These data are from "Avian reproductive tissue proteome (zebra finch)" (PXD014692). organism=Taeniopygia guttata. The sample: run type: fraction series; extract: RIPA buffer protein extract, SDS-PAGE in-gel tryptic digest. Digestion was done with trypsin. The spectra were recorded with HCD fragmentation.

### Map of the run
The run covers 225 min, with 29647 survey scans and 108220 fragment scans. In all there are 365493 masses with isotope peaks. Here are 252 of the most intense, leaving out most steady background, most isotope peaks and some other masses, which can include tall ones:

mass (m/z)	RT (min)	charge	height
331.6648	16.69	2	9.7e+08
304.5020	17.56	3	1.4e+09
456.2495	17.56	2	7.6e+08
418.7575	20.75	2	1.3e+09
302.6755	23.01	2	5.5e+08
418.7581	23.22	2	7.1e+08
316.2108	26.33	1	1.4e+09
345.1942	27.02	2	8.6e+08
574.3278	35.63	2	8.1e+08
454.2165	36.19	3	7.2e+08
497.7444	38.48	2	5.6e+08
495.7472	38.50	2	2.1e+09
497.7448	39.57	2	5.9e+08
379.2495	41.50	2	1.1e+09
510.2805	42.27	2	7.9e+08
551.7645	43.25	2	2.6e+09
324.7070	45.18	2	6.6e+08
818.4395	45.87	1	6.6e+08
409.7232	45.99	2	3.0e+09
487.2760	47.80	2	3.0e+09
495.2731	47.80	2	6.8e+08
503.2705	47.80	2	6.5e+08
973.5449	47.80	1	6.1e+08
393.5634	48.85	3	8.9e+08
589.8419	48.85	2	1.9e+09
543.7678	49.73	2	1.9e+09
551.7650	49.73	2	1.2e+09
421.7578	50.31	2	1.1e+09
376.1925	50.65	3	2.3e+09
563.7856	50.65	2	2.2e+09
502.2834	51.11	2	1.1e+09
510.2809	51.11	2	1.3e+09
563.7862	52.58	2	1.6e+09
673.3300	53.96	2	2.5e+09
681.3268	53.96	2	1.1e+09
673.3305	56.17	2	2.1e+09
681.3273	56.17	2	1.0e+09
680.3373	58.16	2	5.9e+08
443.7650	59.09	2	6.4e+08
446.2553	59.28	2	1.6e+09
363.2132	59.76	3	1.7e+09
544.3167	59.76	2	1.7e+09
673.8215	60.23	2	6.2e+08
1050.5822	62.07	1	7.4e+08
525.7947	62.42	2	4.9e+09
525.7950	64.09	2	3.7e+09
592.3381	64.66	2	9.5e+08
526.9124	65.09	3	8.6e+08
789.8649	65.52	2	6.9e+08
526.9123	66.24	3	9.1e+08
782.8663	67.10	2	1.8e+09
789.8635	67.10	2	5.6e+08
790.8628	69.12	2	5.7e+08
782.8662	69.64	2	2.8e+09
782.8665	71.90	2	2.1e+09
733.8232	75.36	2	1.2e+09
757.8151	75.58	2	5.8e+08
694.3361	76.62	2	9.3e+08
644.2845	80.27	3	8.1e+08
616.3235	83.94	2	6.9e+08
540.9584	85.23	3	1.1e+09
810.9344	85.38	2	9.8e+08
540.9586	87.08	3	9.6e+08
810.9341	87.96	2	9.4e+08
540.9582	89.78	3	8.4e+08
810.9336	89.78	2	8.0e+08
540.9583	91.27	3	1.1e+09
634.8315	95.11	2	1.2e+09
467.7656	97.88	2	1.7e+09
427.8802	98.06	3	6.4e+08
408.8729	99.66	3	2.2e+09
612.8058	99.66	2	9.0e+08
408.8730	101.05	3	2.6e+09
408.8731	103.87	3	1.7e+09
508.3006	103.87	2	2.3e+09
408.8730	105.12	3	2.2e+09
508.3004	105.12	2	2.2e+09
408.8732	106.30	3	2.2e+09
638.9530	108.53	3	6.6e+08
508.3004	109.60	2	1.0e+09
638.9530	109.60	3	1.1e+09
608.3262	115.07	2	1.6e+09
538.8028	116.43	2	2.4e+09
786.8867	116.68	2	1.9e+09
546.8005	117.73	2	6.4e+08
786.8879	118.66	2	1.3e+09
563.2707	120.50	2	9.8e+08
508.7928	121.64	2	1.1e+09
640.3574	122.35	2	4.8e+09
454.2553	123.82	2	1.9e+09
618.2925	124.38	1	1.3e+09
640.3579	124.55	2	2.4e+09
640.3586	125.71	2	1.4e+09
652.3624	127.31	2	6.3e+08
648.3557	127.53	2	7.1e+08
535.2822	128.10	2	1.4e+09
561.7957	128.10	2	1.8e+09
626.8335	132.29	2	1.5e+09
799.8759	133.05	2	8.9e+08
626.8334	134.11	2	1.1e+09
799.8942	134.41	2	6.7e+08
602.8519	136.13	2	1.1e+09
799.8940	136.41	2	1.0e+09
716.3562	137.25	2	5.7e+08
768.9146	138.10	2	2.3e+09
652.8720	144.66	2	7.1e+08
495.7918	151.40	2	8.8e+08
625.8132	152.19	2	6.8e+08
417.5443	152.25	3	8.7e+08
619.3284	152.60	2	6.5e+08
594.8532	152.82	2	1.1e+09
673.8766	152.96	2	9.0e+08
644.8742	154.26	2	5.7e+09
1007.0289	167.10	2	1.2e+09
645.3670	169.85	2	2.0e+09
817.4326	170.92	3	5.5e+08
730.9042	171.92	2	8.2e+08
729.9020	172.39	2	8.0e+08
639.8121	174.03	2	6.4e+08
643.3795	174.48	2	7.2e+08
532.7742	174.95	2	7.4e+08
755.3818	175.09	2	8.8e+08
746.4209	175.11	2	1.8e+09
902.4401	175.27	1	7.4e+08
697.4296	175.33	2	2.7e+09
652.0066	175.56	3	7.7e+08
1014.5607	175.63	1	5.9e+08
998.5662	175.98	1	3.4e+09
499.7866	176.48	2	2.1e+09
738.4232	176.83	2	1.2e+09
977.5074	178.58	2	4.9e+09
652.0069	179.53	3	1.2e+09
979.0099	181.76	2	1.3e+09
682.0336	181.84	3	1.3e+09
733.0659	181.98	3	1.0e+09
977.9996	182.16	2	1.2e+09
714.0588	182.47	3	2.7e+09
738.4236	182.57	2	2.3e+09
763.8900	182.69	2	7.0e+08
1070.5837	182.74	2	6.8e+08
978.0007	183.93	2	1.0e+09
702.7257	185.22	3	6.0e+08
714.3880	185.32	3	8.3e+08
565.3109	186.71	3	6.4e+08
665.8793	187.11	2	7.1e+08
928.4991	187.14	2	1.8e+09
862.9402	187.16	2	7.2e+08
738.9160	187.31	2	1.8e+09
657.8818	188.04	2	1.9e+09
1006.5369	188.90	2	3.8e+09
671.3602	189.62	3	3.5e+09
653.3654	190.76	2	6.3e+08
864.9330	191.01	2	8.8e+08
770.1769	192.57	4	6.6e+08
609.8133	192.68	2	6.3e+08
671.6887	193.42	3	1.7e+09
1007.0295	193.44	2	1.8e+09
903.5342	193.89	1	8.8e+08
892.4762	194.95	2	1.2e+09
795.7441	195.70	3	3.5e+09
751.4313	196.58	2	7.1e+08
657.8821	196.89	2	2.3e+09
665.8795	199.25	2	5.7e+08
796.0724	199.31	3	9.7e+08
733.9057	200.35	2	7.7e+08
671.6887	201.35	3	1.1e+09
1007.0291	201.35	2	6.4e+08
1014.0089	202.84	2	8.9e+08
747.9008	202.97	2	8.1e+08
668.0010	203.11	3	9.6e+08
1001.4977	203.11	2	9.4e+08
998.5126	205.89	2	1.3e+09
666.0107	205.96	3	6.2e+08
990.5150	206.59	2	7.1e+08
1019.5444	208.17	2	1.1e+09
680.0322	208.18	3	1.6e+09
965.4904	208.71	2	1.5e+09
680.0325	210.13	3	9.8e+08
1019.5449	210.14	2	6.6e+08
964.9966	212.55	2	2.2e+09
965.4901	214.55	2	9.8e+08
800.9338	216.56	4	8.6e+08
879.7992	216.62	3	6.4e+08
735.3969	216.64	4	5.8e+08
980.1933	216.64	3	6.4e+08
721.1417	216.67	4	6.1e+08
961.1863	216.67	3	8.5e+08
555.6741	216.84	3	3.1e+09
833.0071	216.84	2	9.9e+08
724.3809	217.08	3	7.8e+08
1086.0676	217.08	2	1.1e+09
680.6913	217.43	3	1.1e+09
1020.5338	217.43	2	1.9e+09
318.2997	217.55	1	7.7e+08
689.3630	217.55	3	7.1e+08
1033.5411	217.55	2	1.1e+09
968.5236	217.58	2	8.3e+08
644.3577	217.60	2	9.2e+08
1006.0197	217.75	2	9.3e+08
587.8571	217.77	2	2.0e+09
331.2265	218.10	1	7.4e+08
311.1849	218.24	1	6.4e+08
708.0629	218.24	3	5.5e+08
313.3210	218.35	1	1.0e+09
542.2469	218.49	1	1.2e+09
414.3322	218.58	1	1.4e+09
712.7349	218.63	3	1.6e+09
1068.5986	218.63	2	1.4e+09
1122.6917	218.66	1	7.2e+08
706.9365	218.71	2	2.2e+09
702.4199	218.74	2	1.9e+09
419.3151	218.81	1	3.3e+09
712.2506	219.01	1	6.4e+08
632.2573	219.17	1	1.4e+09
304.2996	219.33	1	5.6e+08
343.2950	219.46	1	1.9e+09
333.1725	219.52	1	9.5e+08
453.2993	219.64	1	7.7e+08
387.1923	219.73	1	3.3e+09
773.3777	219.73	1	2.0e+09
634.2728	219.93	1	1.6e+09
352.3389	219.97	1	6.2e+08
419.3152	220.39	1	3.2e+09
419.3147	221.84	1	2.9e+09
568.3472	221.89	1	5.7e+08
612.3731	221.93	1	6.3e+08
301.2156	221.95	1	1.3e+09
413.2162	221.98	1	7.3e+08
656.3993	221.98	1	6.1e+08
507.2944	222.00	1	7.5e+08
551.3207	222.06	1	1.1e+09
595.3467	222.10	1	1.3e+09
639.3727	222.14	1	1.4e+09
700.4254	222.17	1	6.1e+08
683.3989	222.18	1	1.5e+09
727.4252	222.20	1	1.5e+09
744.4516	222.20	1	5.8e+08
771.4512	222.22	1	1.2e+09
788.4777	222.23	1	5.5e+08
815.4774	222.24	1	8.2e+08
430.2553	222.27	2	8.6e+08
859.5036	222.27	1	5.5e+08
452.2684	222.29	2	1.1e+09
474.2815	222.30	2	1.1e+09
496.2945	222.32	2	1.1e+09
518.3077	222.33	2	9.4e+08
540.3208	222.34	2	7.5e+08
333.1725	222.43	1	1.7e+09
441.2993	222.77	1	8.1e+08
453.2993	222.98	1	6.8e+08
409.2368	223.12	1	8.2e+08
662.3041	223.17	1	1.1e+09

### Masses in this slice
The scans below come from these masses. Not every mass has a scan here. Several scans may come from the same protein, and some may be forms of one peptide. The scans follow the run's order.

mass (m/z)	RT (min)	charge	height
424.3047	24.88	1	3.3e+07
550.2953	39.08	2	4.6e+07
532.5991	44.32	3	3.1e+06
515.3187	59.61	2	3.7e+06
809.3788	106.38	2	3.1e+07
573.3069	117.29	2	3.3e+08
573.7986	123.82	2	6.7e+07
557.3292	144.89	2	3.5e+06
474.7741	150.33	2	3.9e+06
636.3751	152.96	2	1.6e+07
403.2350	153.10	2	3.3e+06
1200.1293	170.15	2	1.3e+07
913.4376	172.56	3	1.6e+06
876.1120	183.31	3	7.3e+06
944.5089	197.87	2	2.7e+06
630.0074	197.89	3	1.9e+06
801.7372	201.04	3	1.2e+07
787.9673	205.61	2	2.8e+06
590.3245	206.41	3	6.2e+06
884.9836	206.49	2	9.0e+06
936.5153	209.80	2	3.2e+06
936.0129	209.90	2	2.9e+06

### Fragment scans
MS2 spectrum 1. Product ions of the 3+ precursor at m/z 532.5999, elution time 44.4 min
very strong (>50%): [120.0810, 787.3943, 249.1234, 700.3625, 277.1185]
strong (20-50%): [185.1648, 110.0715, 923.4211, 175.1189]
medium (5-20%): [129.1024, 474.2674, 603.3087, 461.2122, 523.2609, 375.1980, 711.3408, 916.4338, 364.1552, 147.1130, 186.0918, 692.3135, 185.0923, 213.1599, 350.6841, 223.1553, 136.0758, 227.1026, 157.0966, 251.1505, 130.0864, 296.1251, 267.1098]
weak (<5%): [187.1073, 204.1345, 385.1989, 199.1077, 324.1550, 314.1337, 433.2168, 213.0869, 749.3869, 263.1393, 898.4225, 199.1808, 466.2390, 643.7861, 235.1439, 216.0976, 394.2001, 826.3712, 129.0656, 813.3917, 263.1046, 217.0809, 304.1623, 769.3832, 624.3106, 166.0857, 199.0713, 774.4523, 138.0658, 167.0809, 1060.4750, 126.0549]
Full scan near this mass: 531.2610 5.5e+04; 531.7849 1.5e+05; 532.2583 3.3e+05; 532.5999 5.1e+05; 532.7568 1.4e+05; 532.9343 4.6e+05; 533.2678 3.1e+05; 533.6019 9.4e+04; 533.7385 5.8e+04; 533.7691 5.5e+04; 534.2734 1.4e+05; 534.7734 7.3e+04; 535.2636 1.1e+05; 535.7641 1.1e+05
Interpretation: LVPPEHPDSTGGAYR 99%
From: 6-phosphogluconolactonase (PGLS, A0A674HMH7)
Explained peaks: 185.1648 -> a2; 110.0715 -> imm. H; 923.4211 -> y9; 175.1189 -> y1; 461.2122 -> internal PPEH; 523.2609 -> y5; 711.3408 -> y7; 692.3135 -> y13^2; 213.1599 -> b2; 136.0758 -> imm. Y; 324.1550 -> internal PPE; 466.2390 -> y4; 643.7861 -> y12^2; 216.0976 -> internal TGG; 826.3712 -> y8; 624.3106 -> y6; 1060.4750 -> y10

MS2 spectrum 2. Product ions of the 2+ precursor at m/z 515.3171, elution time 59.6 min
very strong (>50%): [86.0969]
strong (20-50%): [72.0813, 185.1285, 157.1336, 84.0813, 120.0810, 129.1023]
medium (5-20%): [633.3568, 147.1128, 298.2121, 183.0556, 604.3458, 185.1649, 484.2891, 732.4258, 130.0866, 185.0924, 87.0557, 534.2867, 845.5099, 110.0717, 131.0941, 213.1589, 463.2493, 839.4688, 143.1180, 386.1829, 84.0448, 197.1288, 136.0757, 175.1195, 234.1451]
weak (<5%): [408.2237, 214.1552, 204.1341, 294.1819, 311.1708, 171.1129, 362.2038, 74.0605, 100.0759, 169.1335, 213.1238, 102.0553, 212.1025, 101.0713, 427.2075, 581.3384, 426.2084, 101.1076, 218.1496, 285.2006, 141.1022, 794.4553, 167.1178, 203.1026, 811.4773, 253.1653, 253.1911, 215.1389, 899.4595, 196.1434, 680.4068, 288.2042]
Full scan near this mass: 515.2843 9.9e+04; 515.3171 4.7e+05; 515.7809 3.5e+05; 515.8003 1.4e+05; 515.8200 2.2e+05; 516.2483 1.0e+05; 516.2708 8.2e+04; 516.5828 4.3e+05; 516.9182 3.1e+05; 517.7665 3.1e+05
Interpretation: ALLVVATGASK 99%
From: 6-phosphogluconolactonase (PGLS, A0A674HMH7)
Explained peaks: 86.0969 -> imm. L/I; 72.0813 -> imm. V; 185.1285 -> b2; 157.1336 -> a2; 84.0813 -> imm. K-NH3; 129.1023 -> y1-H2O; 633.3568 -> y7; 147.1128 -> y1; 298.2121 -> b3; 185.1649 -> internal LV-CO; 732.4258 -> y8; 130.0866 -> y1-NH3; 534.2867 -> y6; 845.5099 -> y9; 213.1589 -> internal LV; 463.2493 -> y5; 143.1180 -> internal VA-CO; 234.1451 -> y2; 171.1129 -> internal VA; 362.2038 -> y4; 74.0605 -> imm. T; 101.1076 -> imm. K; 167.1178 -> b2-H2O

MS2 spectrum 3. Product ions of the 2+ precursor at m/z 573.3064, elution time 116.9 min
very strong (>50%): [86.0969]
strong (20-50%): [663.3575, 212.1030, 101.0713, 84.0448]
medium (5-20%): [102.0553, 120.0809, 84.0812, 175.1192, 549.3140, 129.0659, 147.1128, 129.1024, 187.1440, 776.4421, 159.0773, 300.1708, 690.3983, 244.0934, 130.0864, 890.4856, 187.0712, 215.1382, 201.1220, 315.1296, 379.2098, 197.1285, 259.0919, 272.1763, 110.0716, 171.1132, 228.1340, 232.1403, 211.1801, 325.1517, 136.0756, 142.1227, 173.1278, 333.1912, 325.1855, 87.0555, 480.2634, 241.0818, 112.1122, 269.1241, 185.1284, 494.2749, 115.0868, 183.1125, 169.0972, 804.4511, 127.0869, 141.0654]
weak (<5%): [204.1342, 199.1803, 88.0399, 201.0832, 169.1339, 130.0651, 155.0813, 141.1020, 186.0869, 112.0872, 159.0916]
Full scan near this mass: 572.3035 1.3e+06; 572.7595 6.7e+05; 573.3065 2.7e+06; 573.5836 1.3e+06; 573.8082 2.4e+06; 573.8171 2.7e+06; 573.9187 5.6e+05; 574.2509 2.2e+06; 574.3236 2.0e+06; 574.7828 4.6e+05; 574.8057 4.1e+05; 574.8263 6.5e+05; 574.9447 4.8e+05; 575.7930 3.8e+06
Interpretation: TGPNLNGLFGR 99%
From: Cytochrome c (B5FZX0)
Explained peaks: 86.0969 -> imm. L/I; 663.3575 -> y6; 120.0809 -> imm. F; 175.1192 -> y1; 549.3140 -> y5; 776.4421 -> y7; 159.0773 -> b2; 890.4856 -> y8; 379.2098 -> y3; 228.1340 -> a3; 232.1403 -> y2; 325.1855 -> internal PNL; 87.0555 -> imm. N; 269.1241 -> internal GPN; 494.2749 -> y9^2; 141.0654 -> b2-H2O; 112.0872 -> imm. R-NH3

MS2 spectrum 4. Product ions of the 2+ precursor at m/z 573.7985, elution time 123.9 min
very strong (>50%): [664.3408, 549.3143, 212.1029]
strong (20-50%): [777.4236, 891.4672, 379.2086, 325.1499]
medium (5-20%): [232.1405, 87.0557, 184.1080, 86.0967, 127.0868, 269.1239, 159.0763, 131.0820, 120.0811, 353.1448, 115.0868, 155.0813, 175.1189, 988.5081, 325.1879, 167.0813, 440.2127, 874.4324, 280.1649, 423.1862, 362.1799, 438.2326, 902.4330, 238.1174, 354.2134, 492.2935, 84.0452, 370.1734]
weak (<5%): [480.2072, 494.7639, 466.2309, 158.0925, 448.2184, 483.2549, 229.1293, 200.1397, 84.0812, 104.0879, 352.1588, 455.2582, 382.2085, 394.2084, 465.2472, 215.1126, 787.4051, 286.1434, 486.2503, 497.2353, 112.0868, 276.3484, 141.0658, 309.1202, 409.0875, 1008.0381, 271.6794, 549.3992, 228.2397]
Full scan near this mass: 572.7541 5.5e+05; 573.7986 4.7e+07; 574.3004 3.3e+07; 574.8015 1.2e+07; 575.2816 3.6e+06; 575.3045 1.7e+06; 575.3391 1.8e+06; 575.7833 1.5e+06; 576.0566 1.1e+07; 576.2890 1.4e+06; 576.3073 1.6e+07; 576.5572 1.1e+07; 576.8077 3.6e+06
Compared with scan 3, this peptide measures about 0.98 Da heavier. Shared peaks include that scan's b2, y1, y2, y3 and y5. Moved by the same mass, divided by the ion's charge: scan 3's y6 to 664.3408, y7 to 777.4236, y8 to 891.4672, y9^2 to 494.7639.
Interpretation: TGPNLN[Deamidated]GLFGR 99%
From: Cytochrome c (B5FZX0)
Explained peaks: 664.3408 -> y6; 549.3143 -> y5; 212.1029 -> internal PN; 777.4236 -> y7; 891.4672 -> y8; 379.2086 -> y3; 232.1405 -> y2; 87.0557 -> imm. N; 184.1080 -> internal PN-CO; 86.0967 -> imm. L/I; 127.0868 -> internal GP-CO; 269.1239 -> internal GPN; 159.0763 -> b2; 131.0820 -> a2; 120.0811 -> imm. F; 353.1448 -> b4-NH3; 155.0813 -> internal GP; 175.1189 -> y1; 325.1879 -> internal PNL; 440.2127 -> internal PNLN[Deamidated]; 362.1799 -> y3-NH3; 238.1174 -> b3-H2O; 492.2935 -> y4; 370.1734 -> b4; 494.7639 -> y9^2; 466.2309 -> b5-NH3; 158.0925 -> y1-NH3; 483.2549 -> b5; 352.1588 -> b4-H2O; 455.2582 -> a5; 382.2085 -> internal GPNL; 465.2472 -> b5-H2O; 215.1126 -> y2-NH3; 486.2503 -> y9-NH3^2; 497.2353 -> internal PNLN[Deamidated]G; 112.0868 -> imm. R-NH3; 141.0658 -> b2-H2O

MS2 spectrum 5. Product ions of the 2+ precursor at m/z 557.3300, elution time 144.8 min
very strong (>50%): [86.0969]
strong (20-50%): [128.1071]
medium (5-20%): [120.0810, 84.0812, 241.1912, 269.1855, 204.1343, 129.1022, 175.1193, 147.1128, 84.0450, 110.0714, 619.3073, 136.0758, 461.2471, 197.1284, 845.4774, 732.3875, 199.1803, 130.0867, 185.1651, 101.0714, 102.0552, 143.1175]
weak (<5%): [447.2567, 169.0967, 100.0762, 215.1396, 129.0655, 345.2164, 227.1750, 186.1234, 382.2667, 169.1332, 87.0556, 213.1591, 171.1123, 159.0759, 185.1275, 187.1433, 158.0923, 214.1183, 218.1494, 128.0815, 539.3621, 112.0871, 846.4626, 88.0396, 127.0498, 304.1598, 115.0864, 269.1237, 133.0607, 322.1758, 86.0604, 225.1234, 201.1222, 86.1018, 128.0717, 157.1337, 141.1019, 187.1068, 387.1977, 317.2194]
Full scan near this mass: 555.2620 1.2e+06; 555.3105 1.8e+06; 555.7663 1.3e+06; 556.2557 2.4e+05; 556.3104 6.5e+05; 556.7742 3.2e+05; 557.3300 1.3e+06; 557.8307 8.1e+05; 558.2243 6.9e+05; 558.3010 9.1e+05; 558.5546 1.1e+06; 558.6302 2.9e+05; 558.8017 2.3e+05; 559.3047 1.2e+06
Interpretation: none found

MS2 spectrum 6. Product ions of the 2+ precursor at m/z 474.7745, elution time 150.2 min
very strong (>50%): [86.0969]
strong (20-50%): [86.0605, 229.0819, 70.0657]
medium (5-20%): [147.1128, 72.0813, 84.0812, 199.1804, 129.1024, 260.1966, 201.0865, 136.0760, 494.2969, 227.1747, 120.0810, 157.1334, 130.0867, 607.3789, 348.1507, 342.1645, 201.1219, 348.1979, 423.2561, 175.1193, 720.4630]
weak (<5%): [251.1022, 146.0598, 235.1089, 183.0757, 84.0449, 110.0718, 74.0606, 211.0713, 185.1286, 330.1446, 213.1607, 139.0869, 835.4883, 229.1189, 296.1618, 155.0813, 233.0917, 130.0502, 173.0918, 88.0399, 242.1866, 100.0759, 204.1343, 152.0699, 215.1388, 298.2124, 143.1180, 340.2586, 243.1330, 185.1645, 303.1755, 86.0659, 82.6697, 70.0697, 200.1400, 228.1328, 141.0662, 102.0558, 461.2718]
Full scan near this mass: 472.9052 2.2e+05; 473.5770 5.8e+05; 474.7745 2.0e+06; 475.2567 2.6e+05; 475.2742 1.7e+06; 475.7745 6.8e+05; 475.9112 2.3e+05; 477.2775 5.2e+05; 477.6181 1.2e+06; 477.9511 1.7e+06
Interpretation: [Acetyl]-ADLIAYLK 85%
From: Cytochrome c (B5FZX0)
Explained peaks: 86.0969 -> imm. L/I; 86.0605 -> a1; 229.0819 -> b2; 147.1128 -> y1; 84.0812 -> imm. K-NH3; 199.1804 -> internal LI-CO; 129.1024 -> y1-H2O; 260.1966 -> y2; 201.0865 -> a2; 136.0760 -> imm. Y; 494.2969 -> y4; 227.1747 -> internal LI; 157.1334 -> internal IA-CO; 130.0867 -> y1-NH3; 607.3789 -> y5; 342.1645 -> b3; 201.1219 -> internal DL-CO; 423.2561 -> y3; 720.4630 -> y6; 235.1089 -> internal AY; 211.0713 -> b2-H2O; 185.1286 -> internal IA; 835.4883 -> y7; 229.1189 -> internal DL; 88.0399 -> imm. D; 242.1866 -> y2-H2O; 298.2124 -> internal LIA; 461.2718 -> internal LIAY

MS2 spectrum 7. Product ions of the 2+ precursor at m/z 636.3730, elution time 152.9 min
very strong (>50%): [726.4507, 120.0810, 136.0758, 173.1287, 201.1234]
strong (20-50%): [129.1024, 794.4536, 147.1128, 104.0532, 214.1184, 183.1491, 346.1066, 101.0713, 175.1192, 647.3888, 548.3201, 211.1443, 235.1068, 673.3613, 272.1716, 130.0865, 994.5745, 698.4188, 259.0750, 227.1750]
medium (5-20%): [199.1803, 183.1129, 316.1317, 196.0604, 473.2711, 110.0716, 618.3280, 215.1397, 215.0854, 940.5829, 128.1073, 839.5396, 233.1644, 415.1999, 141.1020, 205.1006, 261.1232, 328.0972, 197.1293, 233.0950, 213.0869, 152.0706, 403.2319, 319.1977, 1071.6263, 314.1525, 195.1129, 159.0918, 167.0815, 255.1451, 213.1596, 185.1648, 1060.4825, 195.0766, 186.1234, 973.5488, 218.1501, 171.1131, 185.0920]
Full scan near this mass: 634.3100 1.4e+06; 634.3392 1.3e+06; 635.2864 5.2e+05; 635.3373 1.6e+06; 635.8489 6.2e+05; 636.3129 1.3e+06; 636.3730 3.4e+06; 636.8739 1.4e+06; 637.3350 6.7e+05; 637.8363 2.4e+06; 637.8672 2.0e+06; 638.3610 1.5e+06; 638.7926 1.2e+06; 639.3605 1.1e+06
Interpretation: VTMTLPLLNAAK 99%
From: 6-phosphogluconolactonase (PGLS, A0A674HMH7)
Explained peaks: 726.4507 -> y7; 173.1287 -> a2; 201.1234 -> b2; 129.1024 -> y1-H2O; 147.1128 -> y1; 104.0532 -> imm. M; 130.0865 -> y1-NH3; 183.1129 -> b2-H2O; 940.5829 -> y9; 839.5396 -> y8; 415.1999 -> b4-H2O; 403.2319 -> y4; 1071.6263 -> y10; 314.1525 -> b3-H2O; 218.1501 -> y2

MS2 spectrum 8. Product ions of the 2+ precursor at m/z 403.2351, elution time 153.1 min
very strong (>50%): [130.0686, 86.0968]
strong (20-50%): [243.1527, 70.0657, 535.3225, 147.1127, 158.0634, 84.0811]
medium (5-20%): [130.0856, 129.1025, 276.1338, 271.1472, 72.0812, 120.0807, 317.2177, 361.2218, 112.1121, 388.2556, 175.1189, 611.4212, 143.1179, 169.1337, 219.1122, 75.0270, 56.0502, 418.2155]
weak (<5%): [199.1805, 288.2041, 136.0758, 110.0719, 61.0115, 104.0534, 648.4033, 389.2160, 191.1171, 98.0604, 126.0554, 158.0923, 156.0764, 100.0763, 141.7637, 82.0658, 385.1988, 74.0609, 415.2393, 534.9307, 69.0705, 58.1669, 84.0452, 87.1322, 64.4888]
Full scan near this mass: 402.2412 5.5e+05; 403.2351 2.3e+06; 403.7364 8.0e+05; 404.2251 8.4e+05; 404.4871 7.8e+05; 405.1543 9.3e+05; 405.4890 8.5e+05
Interpretation: [Delta:H(2)C(2)]-MIFAGIK 90%
From: Cytochrome c (B5FZX0)
Explained peaks: 130.0686 -> a1; 86.0968 -> imm. L/I; 243.1527 -> a2; 535.3225 -> y5; 147.1127 -> y1; 158.0634 -> b1; 84.0811 -> imm. K-NH3; 130.0856 -> y1-NH3; 129.1025 -> y1-H2O; 276.1338 -> internal FAG; 271.1472 -> b2; 120.0807 -> imm. F; 317.2177 -> y3; 388.2556 -> y4; 219.1122 -> internal FA; 418.2155 -> b3; 104.0534 -> imm. M; 648.4033 -> y6; 389.2160 -> internal IFAG; 191.1171 -> internal FA-CO

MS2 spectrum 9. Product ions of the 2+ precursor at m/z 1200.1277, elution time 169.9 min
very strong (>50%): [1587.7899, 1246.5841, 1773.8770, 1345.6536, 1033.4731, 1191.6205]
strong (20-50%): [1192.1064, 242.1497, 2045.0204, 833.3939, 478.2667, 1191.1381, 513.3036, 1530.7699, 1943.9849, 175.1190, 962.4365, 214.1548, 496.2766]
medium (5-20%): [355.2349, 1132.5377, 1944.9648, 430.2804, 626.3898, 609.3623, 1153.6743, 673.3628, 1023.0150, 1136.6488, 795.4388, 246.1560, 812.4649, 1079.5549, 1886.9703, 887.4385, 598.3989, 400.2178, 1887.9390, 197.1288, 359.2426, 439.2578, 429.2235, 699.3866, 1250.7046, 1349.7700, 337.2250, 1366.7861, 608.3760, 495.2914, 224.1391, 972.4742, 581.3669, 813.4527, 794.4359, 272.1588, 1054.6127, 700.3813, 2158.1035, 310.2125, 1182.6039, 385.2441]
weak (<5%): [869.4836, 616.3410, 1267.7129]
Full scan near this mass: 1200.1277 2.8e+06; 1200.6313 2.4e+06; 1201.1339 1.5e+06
Interpretation: unassigned

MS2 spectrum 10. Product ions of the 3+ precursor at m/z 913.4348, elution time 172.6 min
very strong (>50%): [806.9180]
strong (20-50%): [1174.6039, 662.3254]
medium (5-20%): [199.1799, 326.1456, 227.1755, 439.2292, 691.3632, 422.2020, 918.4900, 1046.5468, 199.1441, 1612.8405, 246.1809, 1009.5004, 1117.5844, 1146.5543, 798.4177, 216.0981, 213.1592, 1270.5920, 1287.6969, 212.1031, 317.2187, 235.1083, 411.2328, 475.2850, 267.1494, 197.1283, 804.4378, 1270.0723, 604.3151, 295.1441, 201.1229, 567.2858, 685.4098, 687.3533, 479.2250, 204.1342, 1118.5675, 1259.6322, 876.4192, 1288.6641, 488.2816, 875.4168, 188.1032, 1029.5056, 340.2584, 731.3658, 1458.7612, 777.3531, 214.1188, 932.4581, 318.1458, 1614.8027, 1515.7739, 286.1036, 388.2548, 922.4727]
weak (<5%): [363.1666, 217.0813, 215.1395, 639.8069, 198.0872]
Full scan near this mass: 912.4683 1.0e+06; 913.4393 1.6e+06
Interpretation: VVSSEEEDIDFDIIHNANDTFTVK isolated at M+1 90%
From: Filamin B (FLNB, H0ZAR1)
Explained peaks: 439.2292 -> y8-H2O^2; 199.1441 -> b2; 246.1809 -> y2; 1009.5004 -> y9; 1146.5543 -> y10; 1270.0723 -> y22^2; 1259.6322 -> y11; 875.4168 -> y15^2

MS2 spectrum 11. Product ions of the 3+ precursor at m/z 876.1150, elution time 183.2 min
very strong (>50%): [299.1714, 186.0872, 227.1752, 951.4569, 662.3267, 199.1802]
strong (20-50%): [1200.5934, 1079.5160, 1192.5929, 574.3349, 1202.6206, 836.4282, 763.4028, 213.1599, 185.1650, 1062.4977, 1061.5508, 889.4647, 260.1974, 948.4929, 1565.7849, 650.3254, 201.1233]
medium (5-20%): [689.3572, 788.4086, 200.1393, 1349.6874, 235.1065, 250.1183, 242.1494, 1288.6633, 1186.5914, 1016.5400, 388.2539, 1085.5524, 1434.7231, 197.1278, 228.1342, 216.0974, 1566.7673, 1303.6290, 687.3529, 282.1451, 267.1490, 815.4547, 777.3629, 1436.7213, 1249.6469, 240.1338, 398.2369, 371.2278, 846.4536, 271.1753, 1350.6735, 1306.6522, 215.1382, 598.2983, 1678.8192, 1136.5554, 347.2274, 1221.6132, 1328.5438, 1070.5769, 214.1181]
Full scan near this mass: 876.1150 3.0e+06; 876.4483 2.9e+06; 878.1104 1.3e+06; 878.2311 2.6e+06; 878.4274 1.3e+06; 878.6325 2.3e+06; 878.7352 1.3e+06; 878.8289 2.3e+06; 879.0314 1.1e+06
Interpretation: NALVENVHAISSAQLQDFDWQLK 99%
From: COMM domain containing 8 (COMMD8, H0ZD79)
Explained peaks: 299.1714 -> b3; 186.0872 -> b2; 951.4569 -> y7; 1079.5160 -> y8; 1192.5929 -> y9; 574.3349 -> y4; 836.4282 -> y6; 213.1599 -> internal LV; 185.1650 -> internal LV-CO; 1062.4977 -> y8-NH3; 260.1974 -> y2; 948.4929 -> b9; 1565.7849 -> y13; 201.1233 -> internal IS; 689.3572 -> y5; 242.1494 -> internal QL; 1288.6633 -> b13-H2O; 388.2539 -> y3; 1434.7231 -> b14; 1303.6290 -> y10-NH3; 687.3529 -> y11-H2O^2; 282.1451 -> b3-NH3; 398.2369 -> b4; 371.2278 -> y3-NH3; 271.1753 -> a3; 1306.6522 -> b13; 1678.8192 -> y14; 214.1181 -> internal NV

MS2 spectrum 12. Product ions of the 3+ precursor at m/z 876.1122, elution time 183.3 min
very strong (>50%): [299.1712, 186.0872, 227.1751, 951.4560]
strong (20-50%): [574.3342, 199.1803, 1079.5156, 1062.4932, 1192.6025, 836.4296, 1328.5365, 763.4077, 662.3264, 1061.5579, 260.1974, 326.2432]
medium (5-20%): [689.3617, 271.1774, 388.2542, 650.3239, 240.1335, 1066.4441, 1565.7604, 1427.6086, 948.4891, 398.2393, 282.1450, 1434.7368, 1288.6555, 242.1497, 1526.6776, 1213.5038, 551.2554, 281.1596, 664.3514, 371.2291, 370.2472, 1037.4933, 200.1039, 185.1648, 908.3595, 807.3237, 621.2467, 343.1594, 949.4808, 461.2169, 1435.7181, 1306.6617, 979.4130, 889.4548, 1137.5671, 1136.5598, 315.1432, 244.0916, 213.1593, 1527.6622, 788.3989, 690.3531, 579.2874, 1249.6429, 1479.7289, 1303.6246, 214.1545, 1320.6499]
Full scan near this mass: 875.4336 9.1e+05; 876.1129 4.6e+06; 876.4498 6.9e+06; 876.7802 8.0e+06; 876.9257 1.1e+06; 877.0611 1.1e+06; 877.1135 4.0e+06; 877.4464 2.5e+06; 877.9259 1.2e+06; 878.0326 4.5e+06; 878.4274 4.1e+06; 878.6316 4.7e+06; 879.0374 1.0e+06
Same precursor as scan 11 and at about the same time. The peaks in common include scan 11's y3, y4, y5, y6, y7, y8, y9 and y13.
Interpretation: NALVENVHAISSAQLQDFDWQLK 99%
From: COMM domain containing 8 (COMMD8, H0ZD79)
Explained peaks: 299.1712 -> b3; 186.0872 -> b2; 951.4560 -> y7; 574.3342 -> y4; 1079.5156 -> y8; 1062.4932 -> y8-NH3; 1192.6025 -> y9; 836.4296 -> y6; 260.1974 -> y2; 689.3617 -> y5; 271.1774 -> a3; 388.2542 -> y3; 1565.7604 -> y13; 948.4891 -> b9; 398.2393 -> b4; 282.1450 -> b3-NH3; 1434.7368 -> b14; 1288.6555 -> b13-H2O; 242.1497 -> internal QL; 281.1596 -> b3-H2O; 371.2291 -> y3-NH3; 370.2472 -> y3-H2O; 200.1039 -> internal AQ; 185.1648 -> internal LV-CO; 343.1594 -> internal VEN; 315.1432 -> internal WQ; 244.0916 -> internal EN; 213.1593 -> internal LV; 1303.6246 -> y10-NH3; 214.1545 -> internal QL-CO; 1320.6499 -> y10

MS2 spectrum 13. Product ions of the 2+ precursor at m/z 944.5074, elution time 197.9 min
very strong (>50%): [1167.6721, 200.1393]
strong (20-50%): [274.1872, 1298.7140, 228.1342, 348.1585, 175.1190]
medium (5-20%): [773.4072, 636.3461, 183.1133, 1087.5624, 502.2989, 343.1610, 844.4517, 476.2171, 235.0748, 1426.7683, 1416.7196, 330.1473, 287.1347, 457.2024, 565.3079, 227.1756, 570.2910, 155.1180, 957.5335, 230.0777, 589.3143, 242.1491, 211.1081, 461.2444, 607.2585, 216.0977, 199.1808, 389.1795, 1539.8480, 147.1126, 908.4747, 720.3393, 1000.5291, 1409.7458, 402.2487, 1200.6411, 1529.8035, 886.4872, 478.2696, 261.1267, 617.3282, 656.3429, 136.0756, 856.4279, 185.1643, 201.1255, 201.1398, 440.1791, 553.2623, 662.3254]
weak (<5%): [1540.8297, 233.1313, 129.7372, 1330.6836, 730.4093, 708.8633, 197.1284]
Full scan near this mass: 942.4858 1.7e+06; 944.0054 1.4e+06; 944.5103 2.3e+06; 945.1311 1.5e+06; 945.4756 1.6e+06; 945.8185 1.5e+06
Interpretation: ISM[Oxidation]LQMPLLNLDLDVR isolated at M+1 99%
From: COMM domain containing 8 (COMMD8, H0ZD79)
Explained peaks: 1167.6721 -> y10; 200.1393 -> internal LN-CO; 274.1872 -> y2; 1298.7140 -> y11; 228.1342 -> internal LN; 348.1585 -> b3; 175.1190 -> y1; 183.1133 -> b2-H2O; 502.2989 -> y4; 343.1610 -> internal NLD; 844.4517 -> y7; 476.2171 -> internal SM[Oxidation]LQ; 235.0748 -> internal SM[Oxidation]; 1426.7683 -> y12; 330.1473 -> b3-H2O; 227.1756 -> internal LL; 957.5335 -> y8; 242.1491 -> internal LQ; 461.2444 -> b4; 199.1808 -> internal LL-CO; 1539.8480 -> y13; 720.3393 -> b6; 1409.7458 -> y12-NH3; 261.1267 -> internal M[Oxidation]L; 617.3282 -> y5; 656.3429 -> b6-CH4SO; 201.1255 -> b2; 233.1313 -> internal M[Oxidation]L-CO; 730.4093 -> y6

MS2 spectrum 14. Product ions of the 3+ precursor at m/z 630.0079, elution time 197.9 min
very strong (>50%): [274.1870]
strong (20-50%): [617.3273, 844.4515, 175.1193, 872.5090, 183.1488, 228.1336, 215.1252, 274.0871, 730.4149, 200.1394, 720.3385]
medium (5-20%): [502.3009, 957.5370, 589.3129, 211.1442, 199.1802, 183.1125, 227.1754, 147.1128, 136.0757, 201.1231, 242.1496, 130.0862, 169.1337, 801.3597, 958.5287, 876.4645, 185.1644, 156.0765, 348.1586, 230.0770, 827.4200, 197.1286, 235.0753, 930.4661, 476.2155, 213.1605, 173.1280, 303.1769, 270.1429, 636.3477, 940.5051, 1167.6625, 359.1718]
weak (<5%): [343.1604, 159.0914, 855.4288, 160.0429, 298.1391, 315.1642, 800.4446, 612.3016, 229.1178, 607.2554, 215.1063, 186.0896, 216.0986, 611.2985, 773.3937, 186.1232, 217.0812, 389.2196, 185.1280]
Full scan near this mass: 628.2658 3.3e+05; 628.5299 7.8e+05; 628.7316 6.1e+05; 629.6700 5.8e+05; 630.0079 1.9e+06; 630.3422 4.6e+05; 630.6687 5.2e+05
Interpretation: ISM[Oxidation]LQMPLLNLDLDVR isolated at M+1 80%; else ISMLQM[Oxidation]PLLNLDLDVR isolated at M+1 20%
From: COMM domain containing 8 (COMMD8, H0ZD79)
Explained peaks for the first candidate: 274.1870 -> y2; 617.3273 -> y5; 844.4515 -> y7; 175.1193 -> y1; 183.1488 -> internal PL-CO; 228.1336 -> internal LN; 730.4149 -> y6; 200.1394 -> internal LN-CO; 720.3385 -> b6; 502.3009 -> y4; 957.5370 -> y8; 589.3129 -> b5; 211.1442 -> internal PL; 199.1802 -> internal LL-CO; 183.1125 -> b2-H2O; 227.1754 -> internal LL; 201.1231 -> b2; 242.1496 -> internal LQ; 348.1586 -> b3; 827.4200 -> y7-NH3; 235.0753 -> internal SM[Oxidation]; 930.4661 -> b8; 476.2155 -> internal SM[Oxidation]LQ; 173.1280 -> a2; 940.5051 -> y8-NH3; 1167.6625 -> y10; 343.1604 -> internal NLD; 229.1178 -> internal LD; 389.2196 -> y3

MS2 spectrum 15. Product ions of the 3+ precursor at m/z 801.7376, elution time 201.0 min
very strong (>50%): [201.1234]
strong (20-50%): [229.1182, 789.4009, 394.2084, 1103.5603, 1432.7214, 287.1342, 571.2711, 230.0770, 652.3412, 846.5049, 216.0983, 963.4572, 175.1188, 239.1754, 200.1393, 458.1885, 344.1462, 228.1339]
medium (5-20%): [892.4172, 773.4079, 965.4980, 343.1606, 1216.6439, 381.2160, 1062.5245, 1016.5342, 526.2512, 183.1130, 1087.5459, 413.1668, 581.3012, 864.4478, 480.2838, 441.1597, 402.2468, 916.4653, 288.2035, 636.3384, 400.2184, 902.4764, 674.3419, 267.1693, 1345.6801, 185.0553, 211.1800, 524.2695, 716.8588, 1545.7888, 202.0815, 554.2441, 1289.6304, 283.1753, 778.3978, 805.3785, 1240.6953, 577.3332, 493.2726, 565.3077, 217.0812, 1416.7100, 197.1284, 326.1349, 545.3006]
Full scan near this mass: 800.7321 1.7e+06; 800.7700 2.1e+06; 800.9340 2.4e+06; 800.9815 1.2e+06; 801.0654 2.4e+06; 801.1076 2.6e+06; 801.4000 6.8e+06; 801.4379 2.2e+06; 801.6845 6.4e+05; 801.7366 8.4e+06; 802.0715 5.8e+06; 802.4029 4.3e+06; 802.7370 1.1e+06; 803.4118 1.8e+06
Interpretation: GAMGIMLVYDITNEKSFENIR isolated at M+2 75%
From: small monomeric GTPase (RAB8A, A0A674GJF9), if the peptide is right
Explained peaks: 175.1188 -> y1; 773.4079 -> b8; 864.4478 -> y14^2; 402.2468 -> y3; 288.2035 -> y2; 674.3419 -> b7

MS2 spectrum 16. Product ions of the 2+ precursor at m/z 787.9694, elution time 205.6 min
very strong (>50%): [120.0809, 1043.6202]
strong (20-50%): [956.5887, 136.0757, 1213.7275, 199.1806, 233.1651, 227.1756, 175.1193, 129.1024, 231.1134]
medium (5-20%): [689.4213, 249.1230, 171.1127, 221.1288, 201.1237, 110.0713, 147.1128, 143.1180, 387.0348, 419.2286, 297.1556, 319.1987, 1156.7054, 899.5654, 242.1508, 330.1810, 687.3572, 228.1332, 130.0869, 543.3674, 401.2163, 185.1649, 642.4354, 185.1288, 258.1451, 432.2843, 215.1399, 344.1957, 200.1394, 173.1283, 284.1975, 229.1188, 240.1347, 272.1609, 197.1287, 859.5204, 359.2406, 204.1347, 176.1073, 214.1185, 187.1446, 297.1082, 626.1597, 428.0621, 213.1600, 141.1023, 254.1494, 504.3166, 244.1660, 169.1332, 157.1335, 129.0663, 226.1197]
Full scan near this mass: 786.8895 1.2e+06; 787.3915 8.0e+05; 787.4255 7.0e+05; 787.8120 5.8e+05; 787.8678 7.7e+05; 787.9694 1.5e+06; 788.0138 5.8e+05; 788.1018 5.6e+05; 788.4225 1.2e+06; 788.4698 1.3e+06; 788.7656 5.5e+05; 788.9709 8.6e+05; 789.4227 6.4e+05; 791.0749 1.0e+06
Interpretation: FTLGLSGGSLVALLAR 99%
From: 6-phosphogluconolactonase (PGLS, A0A674HMH7)
Explained peaks: 120.0809 -> imm. F; 1043.6202 -> y11; 956.5887 -> y10; 1213.7275 -> y13; 199.1806 -> internal LL-CO; 227.1756 -> internal LL; 175.1193 -> y1; 231.1134 -> b2-H2O; 249.1230 -> b2; 171.1127 -> internal LG; 221.1288 -> a2; 201.1237 -> internal LS; 143.1180 -> internal LG-CO; 419.2286 -> b4; 1156.7054 -> y12; 899.5654 -> y9; 543.3674 -> y5; 401.2163 -> b4-H2O; 185.1649 -> internal LV-CO; 642.4354 -> y6; 185.1288 -> internal AL; 258.1451 -> internal GLS; 215.1399 -> internal TL; 344.1957 -> b3-H2O; 173.1283 -> internal LS-CO; 284.1975 -> internal LGL; 240.1347 -> internal GLS-H2O; 272.1609 -> internal TLG; 197.1287 -> internal TL-H2O; 359.2406 -> y3; 187.1446 -> internal TL-CO; 213.1600 -> internal LV; 254.1494 -> internal TLG-H2O; 157.1335 -> internal AL-CO

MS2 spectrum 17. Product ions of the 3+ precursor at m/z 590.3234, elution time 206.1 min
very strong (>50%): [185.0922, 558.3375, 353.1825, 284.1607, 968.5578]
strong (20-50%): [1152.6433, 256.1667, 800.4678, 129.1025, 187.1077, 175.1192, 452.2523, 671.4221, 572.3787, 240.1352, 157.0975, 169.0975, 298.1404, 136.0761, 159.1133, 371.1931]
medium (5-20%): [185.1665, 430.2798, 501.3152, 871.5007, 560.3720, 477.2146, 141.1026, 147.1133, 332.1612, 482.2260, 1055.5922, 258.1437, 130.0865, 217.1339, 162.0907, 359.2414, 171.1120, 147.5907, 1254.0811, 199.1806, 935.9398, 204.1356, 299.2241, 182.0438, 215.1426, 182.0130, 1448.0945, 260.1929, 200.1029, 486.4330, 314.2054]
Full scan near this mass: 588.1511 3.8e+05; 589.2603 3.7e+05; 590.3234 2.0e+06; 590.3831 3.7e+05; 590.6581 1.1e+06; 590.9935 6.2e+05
Interpretation: [Acetyl]-AAVSVFPSPAELGAALAR 99%
From: 6-phosphogluconolactonase (PGLS, A0A674HMH7)
Explained peaks: 185.0922 -> b2; 558.3375 -> y6; 353.1825 -> b4-H2O; 284.1607 -> b3; 968.5578 -> y10; 1152.6433 -> y12; 256.1667 -> a3; 800.4678 -> y8; 187.1077 -> internal VS; 175.1192 -> y1; 452.2523 -> b5-H2O; 671.4221 -> y7; 240.1352 -> internal AVS-H2O; 157.0975 -> a2; 169.0975 -> internal PA; 298.1404 -> internal PAE; 159.1133 -> internal VS-CO; 371.1931 -> b4; 430.2798 -> y4; 501.3152 -> y5; 871.5007 -> y9; 141.1026 -> internal PA-CO; 332.1612 -> internal FPS; 482.2260 -> internal PSPAE; 1055.5922 -> y11; 258.1437 -> internal AVS; 359.2414 -> y3; 171.1120 -> internal AV; 200.1029 -> internal GAA

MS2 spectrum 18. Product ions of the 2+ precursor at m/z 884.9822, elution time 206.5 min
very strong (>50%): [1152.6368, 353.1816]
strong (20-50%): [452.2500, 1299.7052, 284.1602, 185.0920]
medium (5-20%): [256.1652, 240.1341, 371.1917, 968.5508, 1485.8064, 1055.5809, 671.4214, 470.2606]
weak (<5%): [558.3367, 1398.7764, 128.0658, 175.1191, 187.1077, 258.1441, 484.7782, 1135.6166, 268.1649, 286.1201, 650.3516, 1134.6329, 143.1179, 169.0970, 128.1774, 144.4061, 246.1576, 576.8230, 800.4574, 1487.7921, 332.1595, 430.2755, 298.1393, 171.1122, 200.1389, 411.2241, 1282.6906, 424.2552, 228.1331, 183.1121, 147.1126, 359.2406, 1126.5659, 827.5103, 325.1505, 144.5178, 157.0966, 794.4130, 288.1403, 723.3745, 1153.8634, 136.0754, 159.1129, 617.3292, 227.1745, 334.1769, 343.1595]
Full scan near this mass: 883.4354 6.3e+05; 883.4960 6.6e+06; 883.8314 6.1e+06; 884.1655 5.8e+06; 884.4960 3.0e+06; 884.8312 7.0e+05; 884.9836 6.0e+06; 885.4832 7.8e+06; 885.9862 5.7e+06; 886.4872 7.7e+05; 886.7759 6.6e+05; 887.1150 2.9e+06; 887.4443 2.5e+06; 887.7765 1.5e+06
The same neutral mass as scan 17, at another charge and at about the same time. The peaks in common include that scan's y3, y4, y6, y7, y8, y10, y11 and y12.
Interpretation: [Acetyl]-AAVSVFPSPAELGAALAR 99%
From: 6-phosphogluconolactonase (PGLS, A0A674HMH7)
Explained peaks: 1152.6368 -> y12; 353.1816 -> b4-H2O; 452.2500 -> b5-H2O; 1299.7052 -> y13; 284.1602 -> b3; 185.0920 -> b2; 256.1652 -> a3; 240.1341 -> internal AVS-H2O; 371.1917 -> b4; 968.5508 -> y10; 1485.8064 -> y15; 1055.5809 -> y11; 671.4214 -> y7; 470.2606 -> b5; 558.3367 -> y6; 1398.7764 -> y14; 175.1191 -> y1; 187.1077 -> internal VS; 258.1441 -> internal AVS; 484.7782 -> y10^2; 1135.6166 -> y12-NH3; 650.3516 -> y13^2; 1134.6329 -> y12-H2O; 143.1179 -> internal AV-CO; 169.0970 -> internal PA; 246.1576 -> y2; 576.8230 -> y12^2; 800.4574 -> y8; 332.1595 -> internal FPS; 430.2755 -> y4; 298.1393 -> internal PAE; 171.1122 -> internal AV; 411.2241 -> internal PAEL; 1282.6906 -> y13-NH3; 359.2406 -> y3; 157.0966 -> a2; 159.1129 -> internal VS-CO; 617.3292 -> b6; 334.1769 -> internal SVF

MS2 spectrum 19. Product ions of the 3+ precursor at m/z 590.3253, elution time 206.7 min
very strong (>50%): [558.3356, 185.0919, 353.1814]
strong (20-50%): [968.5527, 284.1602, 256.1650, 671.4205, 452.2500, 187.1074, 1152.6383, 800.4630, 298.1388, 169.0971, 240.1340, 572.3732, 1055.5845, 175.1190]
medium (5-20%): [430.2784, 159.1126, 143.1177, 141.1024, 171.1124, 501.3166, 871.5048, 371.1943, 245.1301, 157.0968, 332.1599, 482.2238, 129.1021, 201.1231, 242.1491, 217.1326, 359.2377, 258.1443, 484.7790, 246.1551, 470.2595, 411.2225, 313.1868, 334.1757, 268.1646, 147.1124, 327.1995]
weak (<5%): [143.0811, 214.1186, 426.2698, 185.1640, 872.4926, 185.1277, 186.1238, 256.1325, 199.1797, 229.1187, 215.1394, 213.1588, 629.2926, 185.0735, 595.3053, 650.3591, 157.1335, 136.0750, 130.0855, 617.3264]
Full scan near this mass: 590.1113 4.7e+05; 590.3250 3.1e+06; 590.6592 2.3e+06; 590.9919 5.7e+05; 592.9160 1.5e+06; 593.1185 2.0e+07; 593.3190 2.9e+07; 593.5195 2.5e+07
Same neutral mass as scan 18, at another charge and at about the same time. Recurring here: scan 18's y6, y7, y8, y10, y10^2, y11, y12 and y13^2.
Interpretation: [Acetyl]-AAVSVFPSPAELGAALAR 99%
From: 6-phosphogluconolactonase (PGLS, A0A674HMH7)
Explained peaks: 558.3356 -> y6; 185.0919 -> b2; 353.1814 -> b4-H2O; 968.5527 -> y10; 284.1602 -> b3; 256.1650 -> a3; 671.4205 -> y7; 452.2500 -> b5-H2O; 187.1074 -> internal VS; 1152.6383 -> y12; 800.4630 -> y8; 298.1388 -> internal PAE; 169.0971 -> internal PA; 240.1340 -> internal AVS-H2O; 1055.5845 -> y11; 175.1190 -> y1; 430.2784 -> y4; 159.1126 -> internal VS-CO; 143.1177 -> internal AV-CO; 141.1024 -> internal PA-CO; 171.1124 -> internal AV; 501.3166 -> y5; 871.5048 -> y9; 371.1943 -> b4; 245.1301 -> internal FP; 157.0968 -> a2; 332.1599 -> internal FPS; 482.2238 -> internal PSPAE; 242.1491 -> internal LGA; 217.1326 -> internal FP-CO; 359.2377 -> y3; 258.1443 -> internal AVS; 484.7790 -> y10^2; 246.1551 -> y2; 470.2595 -> b5; 411.2225 -> internal PAEL; 313.1868 -> internal LGAA; 334.1757 -> internal SVF; 143.0811 -> internal AA; 185.1277 -> internal AL; 595.3053 -> internal PSPAEL; 650.3591 -> y13^2; 157.1335 -> internal AL-CO; 617.3264 -> b6

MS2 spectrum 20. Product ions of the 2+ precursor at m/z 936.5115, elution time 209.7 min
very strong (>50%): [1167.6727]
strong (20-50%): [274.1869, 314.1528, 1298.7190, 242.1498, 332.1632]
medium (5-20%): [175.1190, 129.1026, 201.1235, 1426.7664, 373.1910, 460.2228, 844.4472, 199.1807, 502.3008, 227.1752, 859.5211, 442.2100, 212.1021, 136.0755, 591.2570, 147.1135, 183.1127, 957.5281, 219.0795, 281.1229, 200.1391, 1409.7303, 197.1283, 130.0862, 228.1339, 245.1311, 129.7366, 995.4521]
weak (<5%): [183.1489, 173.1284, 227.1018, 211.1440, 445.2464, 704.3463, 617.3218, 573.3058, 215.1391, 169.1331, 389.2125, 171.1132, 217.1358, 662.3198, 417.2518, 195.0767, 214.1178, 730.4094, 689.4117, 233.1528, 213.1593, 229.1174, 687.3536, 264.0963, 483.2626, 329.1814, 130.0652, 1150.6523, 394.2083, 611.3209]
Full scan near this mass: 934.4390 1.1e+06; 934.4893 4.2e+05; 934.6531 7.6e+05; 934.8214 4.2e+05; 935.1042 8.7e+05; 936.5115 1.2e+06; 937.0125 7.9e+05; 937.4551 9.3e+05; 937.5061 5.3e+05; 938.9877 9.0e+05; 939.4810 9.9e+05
Interpretation: ISMLQMPLLNLDLDVR isolated at M+1 99%
From: COMM domain containing 8 (COMMD8, H0ZD79)
Explained peaks: 1167.6727 -> y10; 274.1869 -> y2; 314.1528 -> b3-H2O; 1298.7190 -> y11; 242.1498 -> internal LQ; 332.1632 -> b3; 175.1190 -> y1; 201.1235 -> b2; 1426.7664 -> y12; 373.1910 -> internal MLQ; 460.2228 -> internal SMLQ; 844.4472 -> y7; 199.1807 -> internal LL-CO; 502.3008 -> y4; 227.1752 -> internal LL; 183.1127 -> b2-H2O; 957.5281 -> y8; 219.0795 -> internal SM; 200.1391 -> internal LN-CO; 1409.7303 -> y12-NH3; 228.1339 -> internal LN; 245.1311 -> internal ML; 183.1489 -> internal PL-CO; 173.1284 -> a2; 211.1440 -> internal PL; 445.2464 -> b4; 704.3463 -> b6; 617.3218 -> y5; 573.3058 -> b5; 389.2125 -> y3; 217.1358 -> internal ML-CO; 417.2518 -> a4; 730.4094 -> y6; 229.1174 -> internal LD; 1150.6523 -> y10-NH3

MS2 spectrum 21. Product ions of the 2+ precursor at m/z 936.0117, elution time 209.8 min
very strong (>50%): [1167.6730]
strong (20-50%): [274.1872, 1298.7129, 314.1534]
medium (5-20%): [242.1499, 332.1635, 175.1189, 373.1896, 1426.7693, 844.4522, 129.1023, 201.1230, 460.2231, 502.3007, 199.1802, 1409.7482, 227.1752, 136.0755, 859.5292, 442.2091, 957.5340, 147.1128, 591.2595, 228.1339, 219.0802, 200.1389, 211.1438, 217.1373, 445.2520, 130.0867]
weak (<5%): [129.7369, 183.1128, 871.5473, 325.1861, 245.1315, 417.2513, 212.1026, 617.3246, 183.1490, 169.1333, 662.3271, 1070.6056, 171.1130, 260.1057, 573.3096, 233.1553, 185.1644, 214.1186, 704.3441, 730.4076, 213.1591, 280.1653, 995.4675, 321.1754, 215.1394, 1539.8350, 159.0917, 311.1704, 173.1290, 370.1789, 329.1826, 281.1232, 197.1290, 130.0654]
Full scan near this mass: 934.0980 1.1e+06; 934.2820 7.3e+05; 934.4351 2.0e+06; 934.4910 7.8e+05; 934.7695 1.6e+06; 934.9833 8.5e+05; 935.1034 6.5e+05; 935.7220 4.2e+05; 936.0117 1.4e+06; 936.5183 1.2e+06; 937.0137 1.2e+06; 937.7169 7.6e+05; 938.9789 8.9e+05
Interpretation: ISMLQMPLLNLDLDVR 99%
From: COMM domain containing 8 (COMMD8, H0ZD79)
Explained peaks: 1167.6730 -> y10; 274.1872 -> y2; 1298.7129 -> y11; 314.1534 -> b3-H2O; 242.1499 -> internal LQ; 332.1635 -> b3; 175.1189 -> y1; 373.1896 -> internal MLQ; 1426.7693 -> y12; 844.4522 -> y7; 201.1230 -> b2; 460.2231 -> internal SMLQ; 502.3007 -> y4; 199.1802 -> internal LL-CO; 1409.7482 -> y12-NH3; 227.1752 -> internal LL; 957.5340 -> y8; 228.1339 -> internal LN; 219.0802 -> internal SM; 200.1389 -> internal LN-CO; 211.1438 -> internal PL; 217.1373 -> internal ML-CO; 445.2520 -> b4; 183.1128 -> b2-H2O; 245.1315 -> internal ML; 417.2513 -> a4; 617.3246 -> y5; 183.1490 -> internal PL-CO; 260.1057 -> internal QM; 573.3096 -> b5; 704.3441 -> b6; 730.4076 -> y6; 173.1290 -> a2

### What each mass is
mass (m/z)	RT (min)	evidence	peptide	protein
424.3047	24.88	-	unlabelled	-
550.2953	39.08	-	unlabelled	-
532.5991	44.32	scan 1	LVPPEHPDSTGGAYR	PGLS
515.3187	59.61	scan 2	ALLVVATGASK	PGLS
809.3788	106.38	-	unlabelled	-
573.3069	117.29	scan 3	TGPNLNGLFGR	Cytochrome c (B5FZX0)
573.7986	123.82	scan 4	TGPNLN[Deamidated]GLFGR	Cytochrome c (B5FZX0)
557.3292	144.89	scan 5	unlabelled	-
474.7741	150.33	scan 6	[Acetyl]-ADLIAYLK	Cytochrome c (B5FZX0)
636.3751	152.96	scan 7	VTMTLPLLNAAK	PGLS
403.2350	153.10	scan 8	[Delta:H(2)C(2)]-MIFAGIK	Cytochrome c (B5FZX0)
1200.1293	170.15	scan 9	unlabelled	-
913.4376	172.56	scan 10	VVSSEEEDIDFDIIHNANDTFTVK isolated at M+1	FLNB
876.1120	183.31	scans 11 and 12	NALVENVHAISSAQLQDFDWQLK	COMMD8
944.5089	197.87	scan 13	ISM[Oxidation]LQMPLLNLDLDVR isolated at M+1	COMMD8
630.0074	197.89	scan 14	ISM[Oxidation]LQMPLLNLDLDVR isolated at M+1 (site uncertain)	COMMD8
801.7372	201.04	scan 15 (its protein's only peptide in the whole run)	GAMGIMLVYDITNEKSFENIR isolated at M+2 (uncertain)	RAB8A, if the peptide is right (rests on one peptide)
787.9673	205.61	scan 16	FTLGLSGGSLVALLAR	PGLS
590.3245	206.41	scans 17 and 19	[Acetyl]-AAVSVFPSPAELGAALAR	PGLS
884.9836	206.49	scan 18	[Acetyl]-AAVSVFPSPAELGAALAR	PGLS
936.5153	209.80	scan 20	ISMLQMPLLNLDLDVR isolated at M+1	COMMD8
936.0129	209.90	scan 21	ISMLQMPLLNLDLDVR	COMMD8

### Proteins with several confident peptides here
- Scans 1, 2, 7, 16, 17, 18 and 19: 5 peptides of 6-phosphogluconolactonase (PGLS, A0A674HMH7). These scans cover residues 2-19, 35-50, 76-90 and 180-202 of its 255 residues.
- Scans 3, 4, 6 and 8: 3 peptides of Cytochrome c (B5FZX0). These scans cover residues 29-39, 81-87 and 93-100 of its 105 residues.
- Scans 11, 12, 13, 14, 20 and 21: 2 peptides of COMM domain containing 8 (COMMD8, H0ZD79). These scans cover residues 122-144 and 152-167 of its 202 residues.